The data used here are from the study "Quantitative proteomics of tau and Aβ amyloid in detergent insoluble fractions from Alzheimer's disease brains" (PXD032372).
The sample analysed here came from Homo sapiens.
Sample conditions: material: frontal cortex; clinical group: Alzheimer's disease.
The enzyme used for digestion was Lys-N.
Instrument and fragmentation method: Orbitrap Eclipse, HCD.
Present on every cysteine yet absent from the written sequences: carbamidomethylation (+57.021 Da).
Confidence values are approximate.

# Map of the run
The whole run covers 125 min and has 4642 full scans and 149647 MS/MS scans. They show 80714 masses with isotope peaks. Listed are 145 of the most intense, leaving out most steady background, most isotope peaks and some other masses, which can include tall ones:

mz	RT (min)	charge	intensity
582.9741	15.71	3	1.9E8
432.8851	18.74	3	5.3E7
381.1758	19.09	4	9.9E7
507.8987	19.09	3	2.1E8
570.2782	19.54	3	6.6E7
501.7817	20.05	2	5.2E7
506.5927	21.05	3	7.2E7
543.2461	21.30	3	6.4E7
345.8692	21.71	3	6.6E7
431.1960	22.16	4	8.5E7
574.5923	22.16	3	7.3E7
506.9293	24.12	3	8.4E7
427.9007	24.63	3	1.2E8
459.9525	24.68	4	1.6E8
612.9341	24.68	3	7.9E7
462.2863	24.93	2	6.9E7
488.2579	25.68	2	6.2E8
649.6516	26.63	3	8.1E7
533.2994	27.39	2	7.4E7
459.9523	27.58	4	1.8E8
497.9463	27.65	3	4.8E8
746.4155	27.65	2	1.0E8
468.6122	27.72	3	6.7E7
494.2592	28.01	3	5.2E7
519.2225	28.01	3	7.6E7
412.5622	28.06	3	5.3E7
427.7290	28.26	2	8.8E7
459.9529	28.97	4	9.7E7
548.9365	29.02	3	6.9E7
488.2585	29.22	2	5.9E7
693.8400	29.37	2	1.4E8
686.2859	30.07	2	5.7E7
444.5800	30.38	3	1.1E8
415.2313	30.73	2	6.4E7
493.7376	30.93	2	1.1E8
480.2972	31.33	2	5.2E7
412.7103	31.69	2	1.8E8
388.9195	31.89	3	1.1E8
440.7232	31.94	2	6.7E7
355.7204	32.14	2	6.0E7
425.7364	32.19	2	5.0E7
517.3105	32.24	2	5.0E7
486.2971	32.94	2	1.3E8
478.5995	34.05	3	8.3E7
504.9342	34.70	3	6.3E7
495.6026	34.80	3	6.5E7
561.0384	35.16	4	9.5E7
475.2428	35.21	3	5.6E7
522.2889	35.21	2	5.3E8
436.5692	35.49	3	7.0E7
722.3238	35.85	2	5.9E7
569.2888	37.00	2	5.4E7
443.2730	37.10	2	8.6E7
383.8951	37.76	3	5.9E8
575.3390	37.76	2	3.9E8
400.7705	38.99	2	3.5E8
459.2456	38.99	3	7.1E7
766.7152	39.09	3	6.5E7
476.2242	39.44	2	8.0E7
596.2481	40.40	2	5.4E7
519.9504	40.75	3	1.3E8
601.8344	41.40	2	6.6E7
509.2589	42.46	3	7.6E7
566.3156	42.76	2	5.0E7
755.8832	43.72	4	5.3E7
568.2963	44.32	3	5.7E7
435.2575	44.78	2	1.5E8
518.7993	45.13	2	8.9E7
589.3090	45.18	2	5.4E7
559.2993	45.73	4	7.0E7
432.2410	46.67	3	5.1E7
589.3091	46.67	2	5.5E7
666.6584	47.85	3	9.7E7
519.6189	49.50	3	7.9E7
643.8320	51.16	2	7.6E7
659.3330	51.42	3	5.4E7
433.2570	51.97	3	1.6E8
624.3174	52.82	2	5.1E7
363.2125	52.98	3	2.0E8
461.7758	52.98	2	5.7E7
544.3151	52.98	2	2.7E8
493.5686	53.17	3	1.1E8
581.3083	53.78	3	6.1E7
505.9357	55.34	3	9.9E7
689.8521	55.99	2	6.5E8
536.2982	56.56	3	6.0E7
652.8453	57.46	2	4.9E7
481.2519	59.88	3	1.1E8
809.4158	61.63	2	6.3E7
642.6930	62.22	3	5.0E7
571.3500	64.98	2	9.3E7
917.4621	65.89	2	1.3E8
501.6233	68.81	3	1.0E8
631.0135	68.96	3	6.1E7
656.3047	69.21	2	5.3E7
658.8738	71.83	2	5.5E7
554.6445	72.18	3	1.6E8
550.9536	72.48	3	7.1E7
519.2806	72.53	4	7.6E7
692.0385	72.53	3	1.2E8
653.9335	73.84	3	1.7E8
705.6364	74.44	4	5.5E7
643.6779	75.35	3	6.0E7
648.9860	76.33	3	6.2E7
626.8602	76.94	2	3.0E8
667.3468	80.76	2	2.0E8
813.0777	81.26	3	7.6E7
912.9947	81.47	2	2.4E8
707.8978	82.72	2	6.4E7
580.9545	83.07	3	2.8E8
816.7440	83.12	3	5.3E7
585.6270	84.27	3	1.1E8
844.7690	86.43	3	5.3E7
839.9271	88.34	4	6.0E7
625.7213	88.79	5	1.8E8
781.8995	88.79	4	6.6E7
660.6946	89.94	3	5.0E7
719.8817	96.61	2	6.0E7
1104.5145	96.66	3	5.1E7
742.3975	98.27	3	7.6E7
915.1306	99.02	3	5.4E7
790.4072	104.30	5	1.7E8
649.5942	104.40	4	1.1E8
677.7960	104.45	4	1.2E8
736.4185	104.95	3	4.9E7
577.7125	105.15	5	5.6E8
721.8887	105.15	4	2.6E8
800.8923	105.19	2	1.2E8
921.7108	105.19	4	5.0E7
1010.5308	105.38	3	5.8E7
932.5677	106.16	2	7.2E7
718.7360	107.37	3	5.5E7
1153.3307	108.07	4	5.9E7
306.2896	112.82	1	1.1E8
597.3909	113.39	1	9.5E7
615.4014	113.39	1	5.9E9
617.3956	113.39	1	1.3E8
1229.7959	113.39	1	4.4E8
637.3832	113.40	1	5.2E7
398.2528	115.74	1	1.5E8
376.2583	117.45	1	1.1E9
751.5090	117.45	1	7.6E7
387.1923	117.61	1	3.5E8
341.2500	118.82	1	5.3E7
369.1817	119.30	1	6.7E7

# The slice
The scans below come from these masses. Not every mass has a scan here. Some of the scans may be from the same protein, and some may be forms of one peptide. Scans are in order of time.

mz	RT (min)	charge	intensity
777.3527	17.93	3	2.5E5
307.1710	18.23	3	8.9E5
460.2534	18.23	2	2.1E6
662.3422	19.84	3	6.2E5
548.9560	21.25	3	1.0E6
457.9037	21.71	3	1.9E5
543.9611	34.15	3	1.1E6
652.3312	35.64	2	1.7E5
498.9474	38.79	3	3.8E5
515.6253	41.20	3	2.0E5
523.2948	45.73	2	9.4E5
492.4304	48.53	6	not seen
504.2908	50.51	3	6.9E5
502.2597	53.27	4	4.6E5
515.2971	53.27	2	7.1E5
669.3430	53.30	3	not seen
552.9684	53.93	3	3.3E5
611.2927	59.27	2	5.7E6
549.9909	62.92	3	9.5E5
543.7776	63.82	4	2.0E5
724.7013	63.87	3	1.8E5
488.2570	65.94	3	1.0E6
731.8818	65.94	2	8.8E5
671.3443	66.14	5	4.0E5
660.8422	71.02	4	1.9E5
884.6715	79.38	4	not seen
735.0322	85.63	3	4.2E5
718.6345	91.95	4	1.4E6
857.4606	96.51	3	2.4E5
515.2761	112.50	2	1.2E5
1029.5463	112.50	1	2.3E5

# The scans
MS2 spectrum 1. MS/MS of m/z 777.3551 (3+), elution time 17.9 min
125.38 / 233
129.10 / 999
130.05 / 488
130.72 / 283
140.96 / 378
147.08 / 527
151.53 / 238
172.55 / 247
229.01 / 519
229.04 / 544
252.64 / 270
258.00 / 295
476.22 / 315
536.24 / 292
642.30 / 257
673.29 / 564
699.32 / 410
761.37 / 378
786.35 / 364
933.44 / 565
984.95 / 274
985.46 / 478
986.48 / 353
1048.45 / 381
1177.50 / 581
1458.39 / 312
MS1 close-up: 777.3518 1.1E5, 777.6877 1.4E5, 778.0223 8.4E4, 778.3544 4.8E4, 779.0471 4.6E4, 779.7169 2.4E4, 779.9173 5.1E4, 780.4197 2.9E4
Match: KADAGKEGNNPAEN[+0.9840]GDAKTDQAQ
Estimated probability: 90%
Interpreted peaks:
y11	1177.50
y9	933.44
y13++	673.29
y1	147.08
y1-NH3	130.05
b10	985.46
b14++	699.32
y10	1048.45
y7	761.37

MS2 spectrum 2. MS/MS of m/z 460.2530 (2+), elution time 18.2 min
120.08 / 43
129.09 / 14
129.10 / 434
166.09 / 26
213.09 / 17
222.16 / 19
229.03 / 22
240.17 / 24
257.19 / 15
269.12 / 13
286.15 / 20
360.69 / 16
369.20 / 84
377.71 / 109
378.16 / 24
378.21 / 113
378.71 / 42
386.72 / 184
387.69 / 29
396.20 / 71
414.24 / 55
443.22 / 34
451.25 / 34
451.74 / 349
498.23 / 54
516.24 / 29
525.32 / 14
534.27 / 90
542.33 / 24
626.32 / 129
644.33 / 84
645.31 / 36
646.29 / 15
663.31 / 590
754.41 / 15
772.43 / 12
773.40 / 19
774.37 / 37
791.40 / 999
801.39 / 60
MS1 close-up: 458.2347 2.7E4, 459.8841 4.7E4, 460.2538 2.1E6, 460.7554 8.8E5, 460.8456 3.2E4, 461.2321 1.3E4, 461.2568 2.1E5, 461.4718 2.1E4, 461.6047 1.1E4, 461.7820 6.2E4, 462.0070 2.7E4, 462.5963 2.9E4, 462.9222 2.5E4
Match: KKERPDF
Estimated probability: 99%
Interpreted peaks:
y6	791.40
y5	663.31
parent-NH3++	451.74
b6++	377.71
y4	534.27
b6-NH3++	369.20
y6++	396.20
internal KER	414.24
internal ERPD	498.23
immonium F	120.08
y6-NH3	774.37
y5-H2O	645.31
parent-H2O++	451.25
y6-NH3++	387.69
y1	166.09
y3	378.16
b4	542.33
b2-NH3	240.17
internal ER	286.15
y6-H2O	773.40
internal PD	213.09
b2	257.19
b6	754.41
y5-NH3	646.29
b4-NH3	525.32

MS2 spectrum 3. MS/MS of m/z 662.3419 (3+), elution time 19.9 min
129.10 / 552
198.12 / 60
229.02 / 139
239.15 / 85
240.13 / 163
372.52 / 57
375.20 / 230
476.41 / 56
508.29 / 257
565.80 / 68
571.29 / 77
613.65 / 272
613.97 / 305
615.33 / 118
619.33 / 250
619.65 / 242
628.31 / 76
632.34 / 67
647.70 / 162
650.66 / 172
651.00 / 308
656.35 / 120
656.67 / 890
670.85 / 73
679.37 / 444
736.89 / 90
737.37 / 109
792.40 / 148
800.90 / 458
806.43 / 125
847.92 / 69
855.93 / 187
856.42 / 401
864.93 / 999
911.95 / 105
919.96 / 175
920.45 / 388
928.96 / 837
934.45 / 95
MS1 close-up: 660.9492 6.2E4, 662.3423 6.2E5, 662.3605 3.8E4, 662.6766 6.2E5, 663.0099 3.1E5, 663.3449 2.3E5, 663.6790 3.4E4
Match: KQQQDQVDRNIKEARE
Estimated probability: 99%
Interpreted peaks:
y14++	864.93
parent-NH3+++	656.67
y15++	928.96
y13++	800.90
y11++	679.37
y14-NH3++	856.42
y15-NH3++	920.45
y8++	508.29
y3	375.20
y14-H2O++	855.93
y15-H2O++	919.96
b2-NH3	240.13
y13-NH3++	792.40
parent-H2O+++	656.35
y10++	615.33
y12++	736.89
b2-H2O	239.15
b5	628.31
y11-NH3++	670.85
y9++	565.80
y5	632.34

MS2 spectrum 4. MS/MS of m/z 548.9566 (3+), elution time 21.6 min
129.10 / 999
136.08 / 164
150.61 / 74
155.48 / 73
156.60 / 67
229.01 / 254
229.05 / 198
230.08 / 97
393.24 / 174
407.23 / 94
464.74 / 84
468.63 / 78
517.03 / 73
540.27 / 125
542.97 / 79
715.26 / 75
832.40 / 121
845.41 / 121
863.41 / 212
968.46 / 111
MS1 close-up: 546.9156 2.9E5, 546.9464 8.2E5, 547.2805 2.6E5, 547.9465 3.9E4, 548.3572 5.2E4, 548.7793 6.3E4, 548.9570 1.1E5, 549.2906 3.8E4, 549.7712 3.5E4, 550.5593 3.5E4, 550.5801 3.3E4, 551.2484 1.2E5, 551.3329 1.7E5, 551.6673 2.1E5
Match: KRKGDEVDGVDEVAK
Estimated probability: 60%
Alternative assignments: none of these 40%
Interpreted peaks:
y1-H2O	129.10
y8	832.40
b9-NH3	968.46
b7++	407.23
b8++	464.74

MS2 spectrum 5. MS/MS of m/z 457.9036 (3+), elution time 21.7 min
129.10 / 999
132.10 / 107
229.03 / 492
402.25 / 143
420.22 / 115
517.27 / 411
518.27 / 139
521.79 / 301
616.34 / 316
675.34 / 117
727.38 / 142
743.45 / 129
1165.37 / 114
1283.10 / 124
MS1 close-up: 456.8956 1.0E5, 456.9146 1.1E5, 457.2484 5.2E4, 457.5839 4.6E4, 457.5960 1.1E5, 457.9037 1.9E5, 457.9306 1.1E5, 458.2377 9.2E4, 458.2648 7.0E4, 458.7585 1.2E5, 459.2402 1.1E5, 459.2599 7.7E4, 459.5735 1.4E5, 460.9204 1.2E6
Match: KQQQDQVDRNI
Estimated probability: 90%
Interpreted peaks:
y4	517.27
y5	616.34
y3	402.25
y6-NH3	727.38
y1	132.10

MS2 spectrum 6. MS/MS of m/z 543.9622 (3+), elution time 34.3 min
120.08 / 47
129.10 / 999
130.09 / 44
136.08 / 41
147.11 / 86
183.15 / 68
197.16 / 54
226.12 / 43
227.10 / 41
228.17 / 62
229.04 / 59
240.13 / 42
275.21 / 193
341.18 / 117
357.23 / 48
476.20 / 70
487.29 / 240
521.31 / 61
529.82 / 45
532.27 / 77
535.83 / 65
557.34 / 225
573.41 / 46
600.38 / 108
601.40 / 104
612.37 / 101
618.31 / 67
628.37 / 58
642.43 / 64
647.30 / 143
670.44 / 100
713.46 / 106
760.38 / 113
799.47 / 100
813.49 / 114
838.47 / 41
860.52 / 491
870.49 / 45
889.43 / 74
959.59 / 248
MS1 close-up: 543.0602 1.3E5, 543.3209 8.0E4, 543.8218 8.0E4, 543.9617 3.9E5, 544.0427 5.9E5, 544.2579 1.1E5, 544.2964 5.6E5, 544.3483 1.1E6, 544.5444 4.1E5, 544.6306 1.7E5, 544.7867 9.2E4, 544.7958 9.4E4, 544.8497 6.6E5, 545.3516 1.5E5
Match: KKLEELELDEQQK
Estimated probability: 99%
Interpreted peaks:
b2++	129.10
y5	647.30
y6	760.38
y1	147.11
y4	532.27
y7	889.43
b5	628.37
b7	870.49
y1-NH3	130.09
Apparently also in the isolation window: KVFLLPDKK/2 at m/z 544.35, with b2 228.17, y2 275.21, y4 487.29, y5 600.38, b5 601.40, b7 813.49, y7 860.52, y8 959.59

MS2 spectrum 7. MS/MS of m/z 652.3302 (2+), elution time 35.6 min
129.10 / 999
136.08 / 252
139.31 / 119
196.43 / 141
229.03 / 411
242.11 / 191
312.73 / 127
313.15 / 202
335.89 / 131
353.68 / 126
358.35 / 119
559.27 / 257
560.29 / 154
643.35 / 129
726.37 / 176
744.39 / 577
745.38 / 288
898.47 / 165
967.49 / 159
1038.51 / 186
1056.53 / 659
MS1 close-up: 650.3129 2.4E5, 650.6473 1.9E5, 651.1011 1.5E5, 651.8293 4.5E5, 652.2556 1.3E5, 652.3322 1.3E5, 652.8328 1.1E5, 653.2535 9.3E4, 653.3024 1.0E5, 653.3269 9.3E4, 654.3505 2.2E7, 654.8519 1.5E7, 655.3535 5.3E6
Match: KVTQDATPGSALD picked at isotope +1
Estimated probability: 90%
Interpreted peaks:
b11	1056.53
b7	744.39
y6	559.27
internal PGSA	313.15
internal PGS	242.11
b11-H2O	1038.51
b7-H2O	726.37
b9	898.47
b10-H2O	967.49

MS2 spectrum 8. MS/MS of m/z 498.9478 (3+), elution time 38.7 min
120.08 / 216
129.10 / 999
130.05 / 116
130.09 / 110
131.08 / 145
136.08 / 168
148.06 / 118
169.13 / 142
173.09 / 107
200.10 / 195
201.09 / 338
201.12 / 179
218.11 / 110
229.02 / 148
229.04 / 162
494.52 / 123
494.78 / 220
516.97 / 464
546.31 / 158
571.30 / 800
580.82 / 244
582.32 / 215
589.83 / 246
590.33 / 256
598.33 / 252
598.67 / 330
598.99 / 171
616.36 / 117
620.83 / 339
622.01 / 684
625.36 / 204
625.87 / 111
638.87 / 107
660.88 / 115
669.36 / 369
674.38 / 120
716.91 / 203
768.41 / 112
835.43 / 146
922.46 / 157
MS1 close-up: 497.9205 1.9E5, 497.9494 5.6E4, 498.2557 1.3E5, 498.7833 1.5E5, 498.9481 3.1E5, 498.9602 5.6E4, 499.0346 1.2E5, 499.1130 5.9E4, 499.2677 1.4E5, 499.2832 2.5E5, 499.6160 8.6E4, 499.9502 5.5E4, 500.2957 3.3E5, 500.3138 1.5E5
Match: KKPPLLNNADSVQA
Estimated probability: 90%
Interpreted peaks:
b2++	129.10
y2-NH3	201.09
b11++ isotope	590.33
b11++	589.83
b11-H2O++	580.82
y2-H2O	200.10
b10++	546.31
y2	218.11

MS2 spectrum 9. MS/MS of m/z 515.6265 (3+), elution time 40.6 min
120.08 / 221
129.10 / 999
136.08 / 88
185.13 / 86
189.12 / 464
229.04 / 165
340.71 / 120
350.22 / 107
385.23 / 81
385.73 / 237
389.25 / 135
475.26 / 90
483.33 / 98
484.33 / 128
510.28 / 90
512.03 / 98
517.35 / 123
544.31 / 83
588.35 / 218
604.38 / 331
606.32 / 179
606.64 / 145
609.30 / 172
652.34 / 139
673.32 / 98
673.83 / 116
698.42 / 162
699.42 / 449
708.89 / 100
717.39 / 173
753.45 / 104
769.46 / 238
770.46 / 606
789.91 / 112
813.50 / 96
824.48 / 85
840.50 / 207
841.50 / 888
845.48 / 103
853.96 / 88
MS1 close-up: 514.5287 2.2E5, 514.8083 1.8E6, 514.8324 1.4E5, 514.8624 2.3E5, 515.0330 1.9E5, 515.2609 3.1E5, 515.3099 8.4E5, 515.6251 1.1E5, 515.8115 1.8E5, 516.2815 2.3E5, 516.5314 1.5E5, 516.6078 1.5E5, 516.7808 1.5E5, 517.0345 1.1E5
Match: KISEIEKEIARTQ
Estimated probability: 90%
Interpreted peaks:
y5	588.35
y6	717.39
y11++	652.34
y7	845.48
y12++	708.89
y4	475.26
y9++	544.31

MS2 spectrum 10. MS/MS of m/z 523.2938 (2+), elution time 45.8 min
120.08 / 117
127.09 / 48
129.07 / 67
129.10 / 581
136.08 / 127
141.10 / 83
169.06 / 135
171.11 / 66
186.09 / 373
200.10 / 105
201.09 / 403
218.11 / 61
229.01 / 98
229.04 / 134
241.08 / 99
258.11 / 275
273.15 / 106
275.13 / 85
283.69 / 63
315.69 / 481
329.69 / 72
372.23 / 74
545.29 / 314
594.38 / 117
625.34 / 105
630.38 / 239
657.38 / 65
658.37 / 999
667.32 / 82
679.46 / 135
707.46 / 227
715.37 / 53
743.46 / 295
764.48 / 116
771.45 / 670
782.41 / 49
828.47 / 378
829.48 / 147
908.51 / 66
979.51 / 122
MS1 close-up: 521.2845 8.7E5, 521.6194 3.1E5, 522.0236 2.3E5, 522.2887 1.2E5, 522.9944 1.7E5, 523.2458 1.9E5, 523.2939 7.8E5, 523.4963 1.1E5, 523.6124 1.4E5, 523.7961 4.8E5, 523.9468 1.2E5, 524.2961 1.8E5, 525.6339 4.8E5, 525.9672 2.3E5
Match: M[+15.9949]LRQIIGQA
Estimated probability: 99%
Interpreted peaks:
b5	658.37
b6	771.45
y2-NH3	201.09
b7	828.47
internal GQ	186.09
b4	545.29
a6	743.46
y3-NH3	258.11
a5	630.38
b6-CH4SO	707.46
b7-CH4SO	764.48
b4++	273.15
y2-H2O	200.10
y3	275.13
b5++	329.69
internal IG	171.11
y2	218.11

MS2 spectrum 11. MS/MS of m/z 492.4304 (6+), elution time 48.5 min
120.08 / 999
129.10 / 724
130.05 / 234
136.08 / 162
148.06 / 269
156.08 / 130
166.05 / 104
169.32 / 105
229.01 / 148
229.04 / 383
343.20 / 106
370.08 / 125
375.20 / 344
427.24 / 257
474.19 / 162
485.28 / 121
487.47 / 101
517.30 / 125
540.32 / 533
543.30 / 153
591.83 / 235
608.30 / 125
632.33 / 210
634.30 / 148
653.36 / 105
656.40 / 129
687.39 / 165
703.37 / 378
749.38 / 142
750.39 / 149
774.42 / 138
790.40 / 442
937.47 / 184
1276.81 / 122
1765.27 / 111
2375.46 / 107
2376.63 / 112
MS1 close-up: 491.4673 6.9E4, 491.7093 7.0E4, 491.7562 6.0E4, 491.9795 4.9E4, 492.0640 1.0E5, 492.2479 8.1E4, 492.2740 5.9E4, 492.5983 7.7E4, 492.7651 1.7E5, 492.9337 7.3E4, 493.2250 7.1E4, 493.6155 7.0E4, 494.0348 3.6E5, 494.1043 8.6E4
Match: unassigned

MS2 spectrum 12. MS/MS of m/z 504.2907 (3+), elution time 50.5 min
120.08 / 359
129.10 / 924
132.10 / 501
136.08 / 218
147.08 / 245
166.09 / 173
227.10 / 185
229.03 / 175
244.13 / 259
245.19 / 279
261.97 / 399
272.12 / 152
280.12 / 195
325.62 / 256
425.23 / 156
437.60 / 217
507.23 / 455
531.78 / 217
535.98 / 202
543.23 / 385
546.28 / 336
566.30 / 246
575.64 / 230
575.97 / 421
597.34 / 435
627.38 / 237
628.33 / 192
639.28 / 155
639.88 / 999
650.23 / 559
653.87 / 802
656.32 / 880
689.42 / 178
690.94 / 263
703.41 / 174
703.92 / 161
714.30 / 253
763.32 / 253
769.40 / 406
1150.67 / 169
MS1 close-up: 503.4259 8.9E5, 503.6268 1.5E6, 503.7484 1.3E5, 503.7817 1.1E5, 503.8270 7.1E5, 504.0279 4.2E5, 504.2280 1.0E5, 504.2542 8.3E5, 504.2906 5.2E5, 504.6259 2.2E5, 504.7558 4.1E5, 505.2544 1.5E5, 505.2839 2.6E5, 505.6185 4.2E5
Match: KVGQEIEVRPGIVS
Estimated probability: 60%
Alternative assignments: none of these 40%
Interpreted peaks:
b12++	653.87
b11++	597.34
b13++	703.41

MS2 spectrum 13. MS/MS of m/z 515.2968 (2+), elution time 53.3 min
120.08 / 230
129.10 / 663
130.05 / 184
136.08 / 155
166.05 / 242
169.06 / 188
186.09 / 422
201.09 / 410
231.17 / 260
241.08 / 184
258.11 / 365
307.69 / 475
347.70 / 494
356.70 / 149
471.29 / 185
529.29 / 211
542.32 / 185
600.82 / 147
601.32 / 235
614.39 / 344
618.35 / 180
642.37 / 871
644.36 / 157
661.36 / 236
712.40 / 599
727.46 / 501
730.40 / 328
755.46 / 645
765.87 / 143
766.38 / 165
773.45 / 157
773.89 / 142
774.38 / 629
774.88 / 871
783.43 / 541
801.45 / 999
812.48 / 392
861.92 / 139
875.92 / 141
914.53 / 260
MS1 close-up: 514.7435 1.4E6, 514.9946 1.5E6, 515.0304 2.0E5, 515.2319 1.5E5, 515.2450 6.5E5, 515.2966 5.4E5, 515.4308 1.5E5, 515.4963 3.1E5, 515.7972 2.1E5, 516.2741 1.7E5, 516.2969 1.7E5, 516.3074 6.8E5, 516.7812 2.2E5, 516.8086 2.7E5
Relative to scan 10, the neutral mass is about 15.99 Da lighter. Shifted by that mass: scan 10's b4 to 529.29, b5 to 642.37, b6 to 755.46, b7 to 812.48.
Match: MLRQIIGQA
Estimated probability: 99%
Interpreted peaks:
b5	642.37
b6	755.46
a6	727.46
y2-NH3	201.09
b7	812.48
y3-NH3	258.11
b4	529.29

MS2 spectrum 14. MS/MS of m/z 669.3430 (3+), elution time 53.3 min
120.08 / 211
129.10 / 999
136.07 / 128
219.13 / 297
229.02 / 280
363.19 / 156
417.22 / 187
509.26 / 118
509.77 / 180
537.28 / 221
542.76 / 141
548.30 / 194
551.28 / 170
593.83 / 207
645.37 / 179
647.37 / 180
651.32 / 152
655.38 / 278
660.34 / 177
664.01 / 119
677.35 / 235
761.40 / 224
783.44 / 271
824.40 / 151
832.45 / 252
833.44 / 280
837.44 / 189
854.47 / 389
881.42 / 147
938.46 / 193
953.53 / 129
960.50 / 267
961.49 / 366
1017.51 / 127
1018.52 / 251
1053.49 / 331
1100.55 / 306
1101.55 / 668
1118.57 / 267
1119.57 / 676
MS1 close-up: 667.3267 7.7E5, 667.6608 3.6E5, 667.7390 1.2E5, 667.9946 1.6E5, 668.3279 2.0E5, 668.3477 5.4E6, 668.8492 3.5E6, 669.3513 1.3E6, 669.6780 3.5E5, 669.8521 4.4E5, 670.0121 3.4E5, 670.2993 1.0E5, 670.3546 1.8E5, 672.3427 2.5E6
Match: KVQGLEQAVDNFEGKKTD
Estimated probability: 99%
Interpreted peaks:
b8	854.47
y9	1053.49
b6	655.38
b7	783.44
y6	677.35
immonium F	120.08
y5	548.30
y8	938.46
b8-NH3	837.44
y3	363.19
y7	824.40
y16-NH3++	881.42
b9	953.53

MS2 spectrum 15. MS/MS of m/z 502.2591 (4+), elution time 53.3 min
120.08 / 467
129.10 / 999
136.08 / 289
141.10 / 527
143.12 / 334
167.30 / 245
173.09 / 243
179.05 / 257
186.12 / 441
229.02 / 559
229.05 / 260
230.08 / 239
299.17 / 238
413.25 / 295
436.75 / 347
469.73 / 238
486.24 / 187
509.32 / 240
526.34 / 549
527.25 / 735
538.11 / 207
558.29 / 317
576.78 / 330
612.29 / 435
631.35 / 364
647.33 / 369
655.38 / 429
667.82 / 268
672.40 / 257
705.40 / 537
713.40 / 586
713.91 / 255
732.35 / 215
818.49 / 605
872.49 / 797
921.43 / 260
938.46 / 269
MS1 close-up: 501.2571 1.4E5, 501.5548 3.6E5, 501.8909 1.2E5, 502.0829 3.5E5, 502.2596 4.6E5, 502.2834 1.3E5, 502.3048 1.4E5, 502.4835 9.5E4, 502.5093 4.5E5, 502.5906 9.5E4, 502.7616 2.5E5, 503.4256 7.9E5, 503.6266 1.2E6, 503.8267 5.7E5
Match: KVQGLEQAVDNFEGKKTD
Estimated probability: 90%
Interpreted peaks:
y9++	527.25
b5	526.34
immonium F	120.08
b6	655.38
y10++	576.78
b4	413.25
y8	938.46
y12-NH3++	667.82
y8-NH3	921.43
y3-H2O++	173.09
y8++	469.73

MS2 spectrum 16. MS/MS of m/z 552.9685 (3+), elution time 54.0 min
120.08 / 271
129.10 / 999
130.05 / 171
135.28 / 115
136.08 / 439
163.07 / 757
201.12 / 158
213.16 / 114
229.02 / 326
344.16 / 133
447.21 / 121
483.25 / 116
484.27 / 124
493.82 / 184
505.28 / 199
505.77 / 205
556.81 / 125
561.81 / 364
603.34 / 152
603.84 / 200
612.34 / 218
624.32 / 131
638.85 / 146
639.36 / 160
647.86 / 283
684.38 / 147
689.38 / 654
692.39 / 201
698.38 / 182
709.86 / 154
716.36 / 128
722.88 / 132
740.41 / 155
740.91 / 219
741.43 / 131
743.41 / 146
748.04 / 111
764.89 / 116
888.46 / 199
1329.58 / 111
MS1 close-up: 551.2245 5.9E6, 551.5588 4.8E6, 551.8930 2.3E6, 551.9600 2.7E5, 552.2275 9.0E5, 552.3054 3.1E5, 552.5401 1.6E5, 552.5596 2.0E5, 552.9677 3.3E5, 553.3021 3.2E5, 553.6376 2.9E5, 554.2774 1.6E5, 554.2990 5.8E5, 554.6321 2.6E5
Match: KLQDRGPDVLTATVSG
Estimated probability: 90%
Interpreted peaks:
y2	163.07
b13-H2O++	689.38
b10++	561.81
b12++	647.86
b11++	612.34
b11-NH3++	603.84
b9++	505.28
b6	698.38
b12-H2O++ isotope	639.36
b11-H2O++	603.34
b12-H2O++	638.85
y15++	764.89

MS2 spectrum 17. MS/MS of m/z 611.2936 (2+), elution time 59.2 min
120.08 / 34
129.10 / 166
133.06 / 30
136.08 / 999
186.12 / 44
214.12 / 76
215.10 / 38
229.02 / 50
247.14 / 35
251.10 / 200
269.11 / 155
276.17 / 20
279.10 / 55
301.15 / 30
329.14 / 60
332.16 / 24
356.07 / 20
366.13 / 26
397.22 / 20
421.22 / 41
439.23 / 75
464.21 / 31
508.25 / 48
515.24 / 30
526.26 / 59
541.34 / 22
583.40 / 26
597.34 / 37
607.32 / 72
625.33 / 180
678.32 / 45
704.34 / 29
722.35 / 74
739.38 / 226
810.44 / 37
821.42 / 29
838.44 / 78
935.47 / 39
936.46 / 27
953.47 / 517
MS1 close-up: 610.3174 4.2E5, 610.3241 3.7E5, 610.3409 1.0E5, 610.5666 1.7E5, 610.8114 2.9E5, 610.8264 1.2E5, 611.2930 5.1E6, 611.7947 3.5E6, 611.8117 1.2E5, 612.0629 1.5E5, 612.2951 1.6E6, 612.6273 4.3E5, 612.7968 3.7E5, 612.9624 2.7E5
Match: KFYSVNVDYS
Estimated probability: 99%
Interpreted peaks:
immonium Y	136.08
b8	953.47
b6	739.38
y2-H2O	251.10
b5	625.33
y2	269.11
b7	838.44
internal VN	214.12
b3	439.23
b6-NH3	722.35
b5-H2O	607.32
internal NVD	329.14
b4	526.26
internal DY	279.10
b4-H2O	508.25
internal VN-CO	186.12
b3-H2O	421.22
internal VD	215.10
a5	597.34
a7	810.44
immonium F	120.08
internal YSVN	464.21
internal SVN	301.15
b7-NH3	821.42
y3-H2O	366.13
b2	276.17

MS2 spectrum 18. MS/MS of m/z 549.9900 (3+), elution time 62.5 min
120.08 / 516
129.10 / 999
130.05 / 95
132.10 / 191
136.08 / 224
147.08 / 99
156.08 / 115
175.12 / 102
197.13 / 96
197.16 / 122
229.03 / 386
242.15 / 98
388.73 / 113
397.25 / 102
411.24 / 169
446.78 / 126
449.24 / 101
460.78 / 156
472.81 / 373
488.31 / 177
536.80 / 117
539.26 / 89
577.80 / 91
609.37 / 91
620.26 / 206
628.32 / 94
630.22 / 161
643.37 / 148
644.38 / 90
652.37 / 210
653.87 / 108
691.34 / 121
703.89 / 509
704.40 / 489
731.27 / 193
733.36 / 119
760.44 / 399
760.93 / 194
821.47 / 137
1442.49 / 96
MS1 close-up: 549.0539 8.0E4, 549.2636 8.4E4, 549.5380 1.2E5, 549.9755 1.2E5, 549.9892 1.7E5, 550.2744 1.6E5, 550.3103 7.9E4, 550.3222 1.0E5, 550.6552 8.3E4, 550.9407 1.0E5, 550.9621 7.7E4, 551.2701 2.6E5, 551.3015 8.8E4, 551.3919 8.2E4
Match: unknown

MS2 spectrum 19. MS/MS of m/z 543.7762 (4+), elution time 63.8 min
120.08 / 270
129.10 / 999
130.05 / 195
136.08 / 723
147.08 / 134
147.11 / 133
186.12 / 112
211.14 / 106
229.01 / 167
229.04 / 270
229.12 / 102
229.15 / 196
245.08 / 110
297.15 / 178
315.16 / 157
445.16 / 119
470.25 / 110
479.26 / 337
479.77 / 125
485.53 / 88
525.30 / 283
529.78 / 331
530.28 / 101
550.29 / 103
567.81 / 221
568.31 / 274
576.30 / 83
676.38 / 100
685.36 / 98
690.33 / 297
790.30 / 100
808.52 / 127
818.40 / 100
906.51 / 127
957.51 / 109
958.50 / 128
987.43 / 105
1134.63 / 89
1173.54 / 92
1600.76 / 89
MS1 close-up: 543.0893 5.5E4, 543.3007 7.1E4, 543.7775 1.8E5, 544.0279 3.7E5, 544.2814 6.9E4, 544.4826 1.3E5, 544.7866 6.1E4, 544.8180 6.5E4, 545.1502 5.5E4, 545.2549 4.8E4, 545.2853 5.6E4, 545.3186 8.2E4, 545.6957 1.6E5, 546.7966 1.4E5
Match: KKFYPLEIDYGQDEEAVK
Estimated probability: 90%
Interpreted peaks:
b2++	129.10
immonium Y	136.08
y6	690.33
immonium F	120.08
b9++	567.81
y2-NH3	229.15
y1	147.11
b7	906.51
internal DEEA	445.16
internal DE	245.08
internal PL	211.14
b4-NH3	550.29
internal ID	229.12
y7	818.40
b9	1134.63

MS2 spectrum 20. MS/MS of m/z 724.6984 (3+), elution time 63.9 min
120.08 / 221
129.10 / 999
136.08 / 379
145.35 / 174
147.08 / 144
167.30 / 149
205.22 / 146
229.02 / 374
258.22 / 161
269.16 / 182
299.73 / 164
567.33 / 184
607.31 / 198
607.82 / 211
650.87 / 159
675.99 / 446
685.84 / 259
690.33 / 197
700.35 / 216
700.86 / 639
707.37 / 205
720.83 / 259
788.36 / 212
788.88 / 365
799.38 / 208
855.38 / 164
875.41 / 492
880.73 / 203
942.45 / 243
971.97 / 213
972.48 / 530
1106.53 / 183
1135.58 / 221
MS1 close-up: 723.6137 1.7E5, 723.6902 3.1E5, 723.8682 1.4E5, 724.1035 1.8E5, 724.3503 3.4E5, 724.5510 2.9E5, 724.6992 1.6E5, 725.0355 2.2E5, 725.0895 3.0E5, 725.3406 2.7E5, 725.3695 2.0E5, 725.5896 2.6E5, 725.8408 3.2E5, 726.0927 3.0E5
Match: KKFYPLEIDYGQDEEAVK
Estimated probability: 90%
Interpreted peaks:
b2++	129.10
y8	875.41
immonium Y	136.08
immonium F	120.08
b13++	799.38
y6	690.33
b4	567.33

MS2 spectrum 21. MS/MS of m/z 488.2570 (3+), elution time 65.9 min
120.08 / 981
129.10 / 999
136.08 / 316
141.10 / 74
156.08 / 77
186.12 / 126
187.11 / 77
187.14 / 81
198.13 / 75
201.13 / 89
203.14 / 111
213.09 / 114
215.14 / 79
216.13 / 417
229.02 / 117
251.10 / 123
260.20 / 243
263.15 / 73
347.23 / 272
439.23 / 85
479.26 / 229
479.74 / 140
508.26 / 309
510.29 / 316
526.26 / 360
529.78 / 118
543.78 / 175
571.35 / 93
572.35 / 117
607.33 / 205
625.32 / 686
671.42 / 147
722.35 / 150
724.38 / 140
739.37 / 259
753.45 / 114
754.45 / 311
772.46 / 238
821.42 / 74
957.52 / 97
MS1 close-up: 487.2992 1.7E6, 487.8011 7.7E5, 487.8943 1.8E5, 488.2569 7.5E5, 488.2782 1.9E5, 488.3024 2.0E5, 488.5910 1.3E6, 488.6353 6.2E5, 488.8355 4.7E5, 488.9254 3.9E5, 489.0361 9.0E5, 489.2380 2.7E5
Against scan 17, this peptide measures about 241.18 Da heavier. Shared peaks include scan 17's b3, b4, b5 and b6. Moved by the same mass: that scan's y2 to 510.29 (y4 here).
Match: KFYSVNVDYSKL
Estimated probability: 99%
Interpreted peaks:
immonium F	120.08
b5	625.32
internal SK	216.13
b4	526.26
y4	510.29
immonium Y	136.08
b4-H2O	508.26
y3	347.23
b6	739.37
y2	260.20
b5-H2O	607.33
b6-NH3	722.35
y6	724.38
internal YS	251.10
b3	439.23
internal SV	187.11
b7-NH3	821.42

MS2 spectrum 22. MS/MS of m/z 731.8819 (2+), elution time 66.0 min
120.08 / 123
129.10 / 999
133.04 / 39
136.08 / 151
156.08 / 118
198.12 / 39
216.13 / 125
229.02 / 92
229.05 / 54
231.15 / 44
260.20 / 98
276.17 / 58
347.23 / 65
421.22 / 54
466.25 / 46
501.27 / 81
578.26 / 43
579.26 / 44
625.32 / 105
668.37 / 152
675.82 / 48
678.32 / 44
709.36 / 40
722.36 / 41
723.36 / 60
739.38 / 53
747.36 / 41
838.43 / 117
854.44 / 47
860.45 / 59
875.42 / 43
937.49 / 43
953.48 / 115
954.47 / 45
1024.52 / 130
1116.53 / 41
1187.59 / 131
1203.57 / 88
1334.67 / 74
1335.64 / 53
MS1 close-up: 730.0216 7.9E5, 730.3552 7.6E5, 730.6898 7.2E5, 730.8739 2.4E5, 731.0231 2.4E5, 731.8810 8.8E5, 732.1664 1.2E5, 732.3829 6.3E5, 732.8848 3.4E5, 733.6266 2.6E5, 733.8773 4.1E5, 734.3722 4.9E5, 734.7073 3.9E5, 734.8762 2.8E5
The same neutral mass as scan 21, in a different charge state and at about the same time. The peaks in common include that scan's b5, b6, y2 and y3.
Match: KFYSVNVDYSKL
Estimated probability: 99%
Interpreted peaks:
immonium Y	136.08
y10	1187.59
y9	1024.52
internal SK	216.13
immonium F	120.08
b7	838.43
b8	953.48
b5	625.32
y2	260.20
b10	1203.57
y11	1334.67
y3	347.23
parent-NH3++	723.36
b2	276.17
b3-H2O	421.22
b6	739.38
y8	937.49
b6-NH3	722.36
b9	1116.53
internal SK-H2O	198.12

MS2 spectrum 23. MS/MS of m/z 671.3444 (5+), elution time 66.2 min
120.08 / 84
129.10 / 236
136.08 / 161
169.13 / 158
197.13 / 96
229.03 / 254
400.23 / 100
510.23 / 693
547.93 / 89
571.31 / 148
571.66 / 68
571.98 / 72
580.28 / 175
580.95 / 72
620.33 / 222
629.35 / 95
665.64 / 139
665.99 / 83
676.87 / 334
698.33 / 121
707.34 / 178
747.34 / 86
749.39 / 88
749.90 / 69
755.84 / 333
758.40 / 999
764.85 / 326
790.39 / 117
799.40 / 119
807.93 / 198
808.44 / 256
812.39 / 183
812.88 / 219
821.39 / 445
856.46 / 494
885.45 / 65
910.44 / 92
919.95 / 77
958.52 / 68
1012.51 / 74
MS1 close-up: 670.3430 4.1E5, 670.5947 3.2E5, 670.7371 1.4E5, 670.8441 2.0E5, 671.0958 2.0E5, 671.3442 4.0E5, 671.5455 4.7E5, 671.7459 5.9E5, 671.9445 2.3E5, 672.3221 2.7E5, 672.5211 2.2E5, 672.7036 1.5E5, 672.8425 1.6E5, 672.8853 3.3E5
Match: [+42.0106]-ADRRRAWNTEDDLPVYLARPGSAAQTPRQ
Estimated probability: 90%
Interpreted peaks:
y14++	758.40
b12+++	510.23
y16++	856.46
b13++	821.39
y13++	676.87
b12-H2O++	755.84
b12++	764.85
y15++ isotope	808.44
y12++	620.33
b13-NH3++	812.88
y15++	807.93
b13-H2O++	812.39
b11++	707.34
b14+++	580.28
immonium Y	136.08
internal PV-CO	169.13
y16+++	571.31
b11-H2O++	698.33
y3	400.23
internal PV	197.13
b15-H2O++	910.44
b13+++	547.93
y10	1012.51
y14-NH3++	749.90

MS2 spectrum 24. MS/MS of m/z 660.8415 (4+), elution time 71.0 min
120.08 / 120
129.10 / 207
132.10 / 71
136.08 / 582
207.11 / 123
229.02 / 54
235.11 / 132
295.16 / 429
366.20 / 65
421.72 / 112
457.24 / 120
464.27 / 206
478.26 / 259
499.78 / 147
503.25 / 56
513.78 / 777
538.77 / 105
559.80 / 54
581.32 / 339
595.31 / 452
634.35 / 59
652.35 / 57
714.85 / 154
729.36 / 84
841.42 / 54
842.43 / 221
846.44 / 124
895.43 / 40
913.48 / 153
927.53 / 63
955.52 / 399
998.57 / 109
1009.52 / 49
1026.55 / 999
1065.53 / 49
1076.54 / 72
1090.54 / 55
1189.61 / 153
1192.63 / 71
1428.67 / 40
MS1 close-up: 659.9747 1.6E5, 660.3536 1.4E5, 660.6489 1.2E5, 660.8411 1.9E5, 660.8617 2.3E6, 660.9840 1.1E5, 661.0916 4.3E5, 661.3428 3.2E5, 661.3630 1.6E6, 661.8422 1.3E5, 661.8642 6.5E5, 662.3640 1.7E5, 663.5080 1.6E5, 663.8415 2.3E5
Match: KAVTFSPDLGPVPHEGLGEYNRAVS
Estimated probability: 90%
Interpreted peaks:
immonium Y	136.08
y13++	714.85
b8	846.44
immonium F	120.08
b7++	366.20
b6	634.35
y16++	841.42
y10	1065.53
y8	895.43
y13	1428.67
Apparently also in the isolation window: KEERADLIAYL/2 at m/z 660.86, with y1 132.10, y2 295.16, b6 729.36, b7 842.43, b8 955.52, b9 1026.55, b10 1189.61

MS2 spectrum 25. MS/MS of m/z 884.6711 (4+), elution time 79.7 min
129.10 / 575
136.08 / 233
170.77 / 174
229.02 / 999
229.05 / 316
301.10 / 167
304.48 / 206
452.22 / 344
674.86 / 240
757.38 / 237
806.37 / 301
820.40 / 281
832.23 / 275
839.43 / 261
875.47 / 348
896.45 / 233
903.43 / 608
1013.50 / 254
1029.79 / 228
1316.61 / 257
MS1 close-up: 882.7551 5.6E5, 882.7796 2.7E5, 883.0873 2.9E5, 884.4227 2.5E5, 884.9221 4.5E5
Match: unidentified

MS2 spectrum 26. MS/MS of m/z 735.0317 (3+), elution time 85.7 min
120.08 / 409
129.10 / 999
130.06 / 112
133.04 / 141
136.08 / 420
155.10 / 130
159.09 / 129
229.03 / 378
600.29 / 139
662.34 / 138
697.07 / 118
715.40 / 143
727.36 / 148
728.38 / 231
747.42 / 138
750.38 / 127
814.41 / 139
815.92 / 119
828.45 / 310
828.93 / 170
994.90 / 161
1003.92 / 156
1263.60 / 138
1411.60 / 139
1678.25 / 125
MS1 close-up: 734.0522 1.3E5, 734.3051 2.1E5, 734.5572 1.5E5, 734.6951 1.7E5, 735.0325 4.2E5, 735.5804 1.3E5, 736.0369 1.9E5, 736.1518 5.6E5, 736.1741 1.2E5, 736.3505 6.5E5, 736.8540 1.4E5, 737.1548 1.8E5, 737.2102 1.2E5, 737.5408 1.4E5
Match: no reliable match

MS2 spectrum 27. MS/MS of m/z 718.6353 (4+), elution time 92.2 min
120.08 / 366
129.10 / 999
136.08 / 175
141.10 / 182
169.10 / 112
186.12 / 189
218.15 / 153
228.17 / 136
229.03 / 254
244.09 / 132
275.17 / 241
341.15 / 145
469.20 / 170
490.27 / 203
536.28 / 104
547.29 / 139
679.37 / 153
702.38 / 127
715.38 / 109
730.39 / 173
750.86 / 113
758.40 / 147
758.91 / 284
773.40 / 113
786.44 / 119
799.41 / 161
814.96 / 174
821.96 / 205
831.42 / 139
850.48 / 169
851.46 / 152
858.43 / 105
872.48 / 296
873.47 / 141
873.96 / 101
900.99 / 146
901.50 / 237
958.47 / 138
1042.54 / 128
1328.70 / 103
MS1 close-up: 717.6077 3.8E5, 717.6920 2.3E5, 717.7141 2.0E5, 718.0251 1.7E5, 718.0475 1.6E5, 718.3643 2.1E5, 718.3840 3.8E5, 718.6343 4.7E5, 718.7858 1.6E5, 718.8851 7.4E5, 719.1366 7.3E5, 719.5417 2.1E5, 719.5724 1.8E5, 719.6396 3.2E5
Match: KTALEMARTAVYSLHKSSTREHVQK
Estimated probability: 60%
Alternative assignments: none of these 40%
Interpreted peaks:
y1-H2O	129.10
y2	275.17
b8	901.50
immonium Y	136.08
b16++	900.99
y9++	536.28

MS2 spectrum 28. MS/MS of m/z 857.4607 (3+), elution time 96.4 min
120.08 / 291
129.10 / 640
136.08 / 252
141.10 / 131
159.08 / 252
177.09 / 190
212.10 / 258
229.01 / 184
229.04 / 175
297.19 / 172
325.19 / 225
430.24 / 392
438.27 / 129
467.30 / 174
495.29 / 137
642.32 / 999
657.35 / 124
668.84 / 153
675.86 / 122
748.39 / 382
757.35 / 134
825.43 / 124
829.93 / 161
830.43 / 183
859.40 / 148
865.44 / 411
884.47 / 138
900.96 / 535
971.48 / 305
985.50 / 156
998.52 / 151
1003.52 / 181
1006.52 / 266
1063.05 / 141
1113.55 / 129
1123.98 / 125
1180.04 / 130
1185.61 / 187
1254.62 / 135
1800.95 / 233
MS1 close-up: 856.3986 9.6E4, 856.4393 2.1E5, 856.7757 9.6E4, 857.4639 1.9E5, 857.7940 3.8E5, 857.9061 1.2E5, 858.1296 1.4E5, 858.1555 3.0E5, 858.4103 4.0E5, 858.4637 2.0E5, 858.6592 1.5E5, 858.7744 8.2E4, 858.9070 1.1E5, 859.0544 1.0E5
Match: KIVSLFAEHNDLQYAAPGGLIGVGT
Estimated probability: 90%
Interpreted peaks:
b16++	900.96
b15++	865.44
b13++	748.39
immonium F	120.08
b19++	1006.52
internal PGG	212.10
immonium Y	136.08
y2-H2O	159.08
b16	1800.95
internal PGGL	325.19
y2	177.09
y13-H2O	1185.61
b14++ isotope	830.43
b14++	829.93
b20++	1063.05
internal PGGLIG	495.29
internal PGGLI	438.27
b12-NH3++	675.86

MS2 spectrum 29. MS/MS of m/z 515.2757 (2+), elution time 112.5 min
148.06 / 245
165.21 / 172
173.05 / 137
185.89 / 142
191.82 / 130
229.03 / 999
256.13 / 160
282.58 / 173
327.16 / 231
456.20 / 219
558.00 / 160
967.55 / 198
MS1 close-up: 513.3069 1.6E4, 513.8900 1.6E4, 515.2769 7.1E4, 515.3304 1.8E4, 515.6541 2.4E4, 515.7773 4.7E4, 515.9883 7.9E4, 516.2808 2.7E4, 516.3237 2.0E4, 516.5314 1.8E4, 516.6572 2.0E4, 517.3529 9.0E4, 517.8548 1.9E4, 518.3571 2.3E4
Match: [+42.0106]-AAAAELSLLE
Estimated probability: 90%
Interpreted peaks:
y1	148.06
b4	327.16
b5	456.20
b3	256.13

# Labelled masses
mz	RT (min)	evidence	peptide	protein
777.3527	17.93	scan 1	KADAGKEGNNPAEN[+0.9840]GDAKTDQAQ	HMGN2
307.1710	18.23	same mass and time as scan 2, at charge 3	KKERPDF	NDUFA4
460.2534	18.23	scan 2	KKERPDF	NDUFA4
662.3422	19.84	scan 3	KQQQDQVDRNIKEARE	NONO
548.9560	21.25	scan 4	KRKGDEVDGVDEVAK (uncertain)	PARP1, if the peptide is right
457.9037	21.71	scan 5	KQQQDQVDRNI	NONO
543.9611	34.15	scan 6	KKLEELELDEQQK	MAP2K2
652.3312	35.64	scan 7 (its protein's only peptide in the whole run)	KVTQDATPGSALD picked at isotope +1	HMGCS1 (rests on one peptide)
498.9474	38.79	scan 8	KKPPLLNNADSVQA	PARP1
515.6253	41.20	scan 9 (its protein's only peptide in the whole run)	KISEIEKEIARTQ	DRG2 (rests on one peptide)
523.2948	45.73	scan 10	M[+15.9949]LRQIIGQA	NDUFA4
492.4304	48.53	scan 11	unknown	-
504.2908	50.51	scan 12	KVGQEIEVRPGIVS (uncertain)	EIF2S3, if the peptide is right
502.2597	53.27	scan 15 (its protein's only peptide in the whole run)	KVQGLEQAVDNFEGKKTD	BAG3 (rests on one peptide)
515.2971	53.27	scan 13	MLRQIIGQA	NDUFA4
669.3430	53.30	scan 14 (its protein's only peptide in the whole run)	KVQGLEQAVDNFEGKKTD	BAG3 (rests on one peptide)
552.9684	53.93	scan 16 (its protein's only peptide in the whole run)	KLQDRGPDVLTATVSG	ITIH4 (rests on one peptide)
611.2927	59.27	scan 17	KFYSVNVDYS	NDUFA4
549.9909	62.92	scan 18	unknown	-
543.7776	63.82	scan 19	KKFYPLEIDYGQDEEAVK	PARP1
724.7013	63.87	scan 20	KKFYPLEIDYGQDEEAVK	PARP1
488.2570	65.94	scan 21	KFYSVNVDYSKL	NDUFA4
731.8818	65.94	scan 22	KFYSVNVDYSKL	NDUFA4
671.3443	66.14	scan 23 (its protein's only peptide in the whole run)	[+42.0106]-ADRRRAWNTEDDLPVYLARPGSAAQTPRQ	CRMP1 (rests on one peptide)
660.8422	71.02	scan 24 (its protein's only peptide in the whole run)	KAVTFSPDLGPVPHEGLGEYNRAVS	CAMSAP3 (rests on one peptide)
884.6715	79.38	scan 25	unknown	-
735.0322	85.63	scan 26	unknown	-
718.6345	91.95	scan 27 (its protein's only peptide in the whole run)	KTALEMARTAVYSLHKSSTREHVQK (uncertain)	METTL5, if the peptide is right (rests on one peptide)
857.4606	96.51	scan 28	KIVSLFAEHNDLQYAAPGGLIGVGT	EIF2S3 (or a close relative)
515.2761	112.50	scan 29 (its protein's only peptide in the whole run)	[+42.0106]-AAAAELSLLE	EEF1E1 (rests on one peptide)
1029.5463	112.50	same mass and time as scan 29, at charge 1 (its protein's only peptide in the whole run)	[+42.0106]-AAAAELSLLE	EEF1E1 (rests on one peptide)

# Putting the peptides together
- Scans 2, 10, 13, 17, 21 and 22: 4 peptides of Cytochrome c oxidase subunit NDUFA4 (NDUFA4, O00483). These scans cover residues 1-9 and 63-81 of its 81 residues.
- Scans 3 and 5: 2 peptides of Non-POU domain-containing octamer-binding protein (NONO, Q15233). These scans cover residues 279-294 of its 471 residues.
- Scans 8, 19 and 20: 2 peptides of Poly [ADP-ribose] polymerase 1 (PARP1, P09874). These scans cover residues 636-653 and 747-760 of its 1014 residues. Scan 4 may belong here too.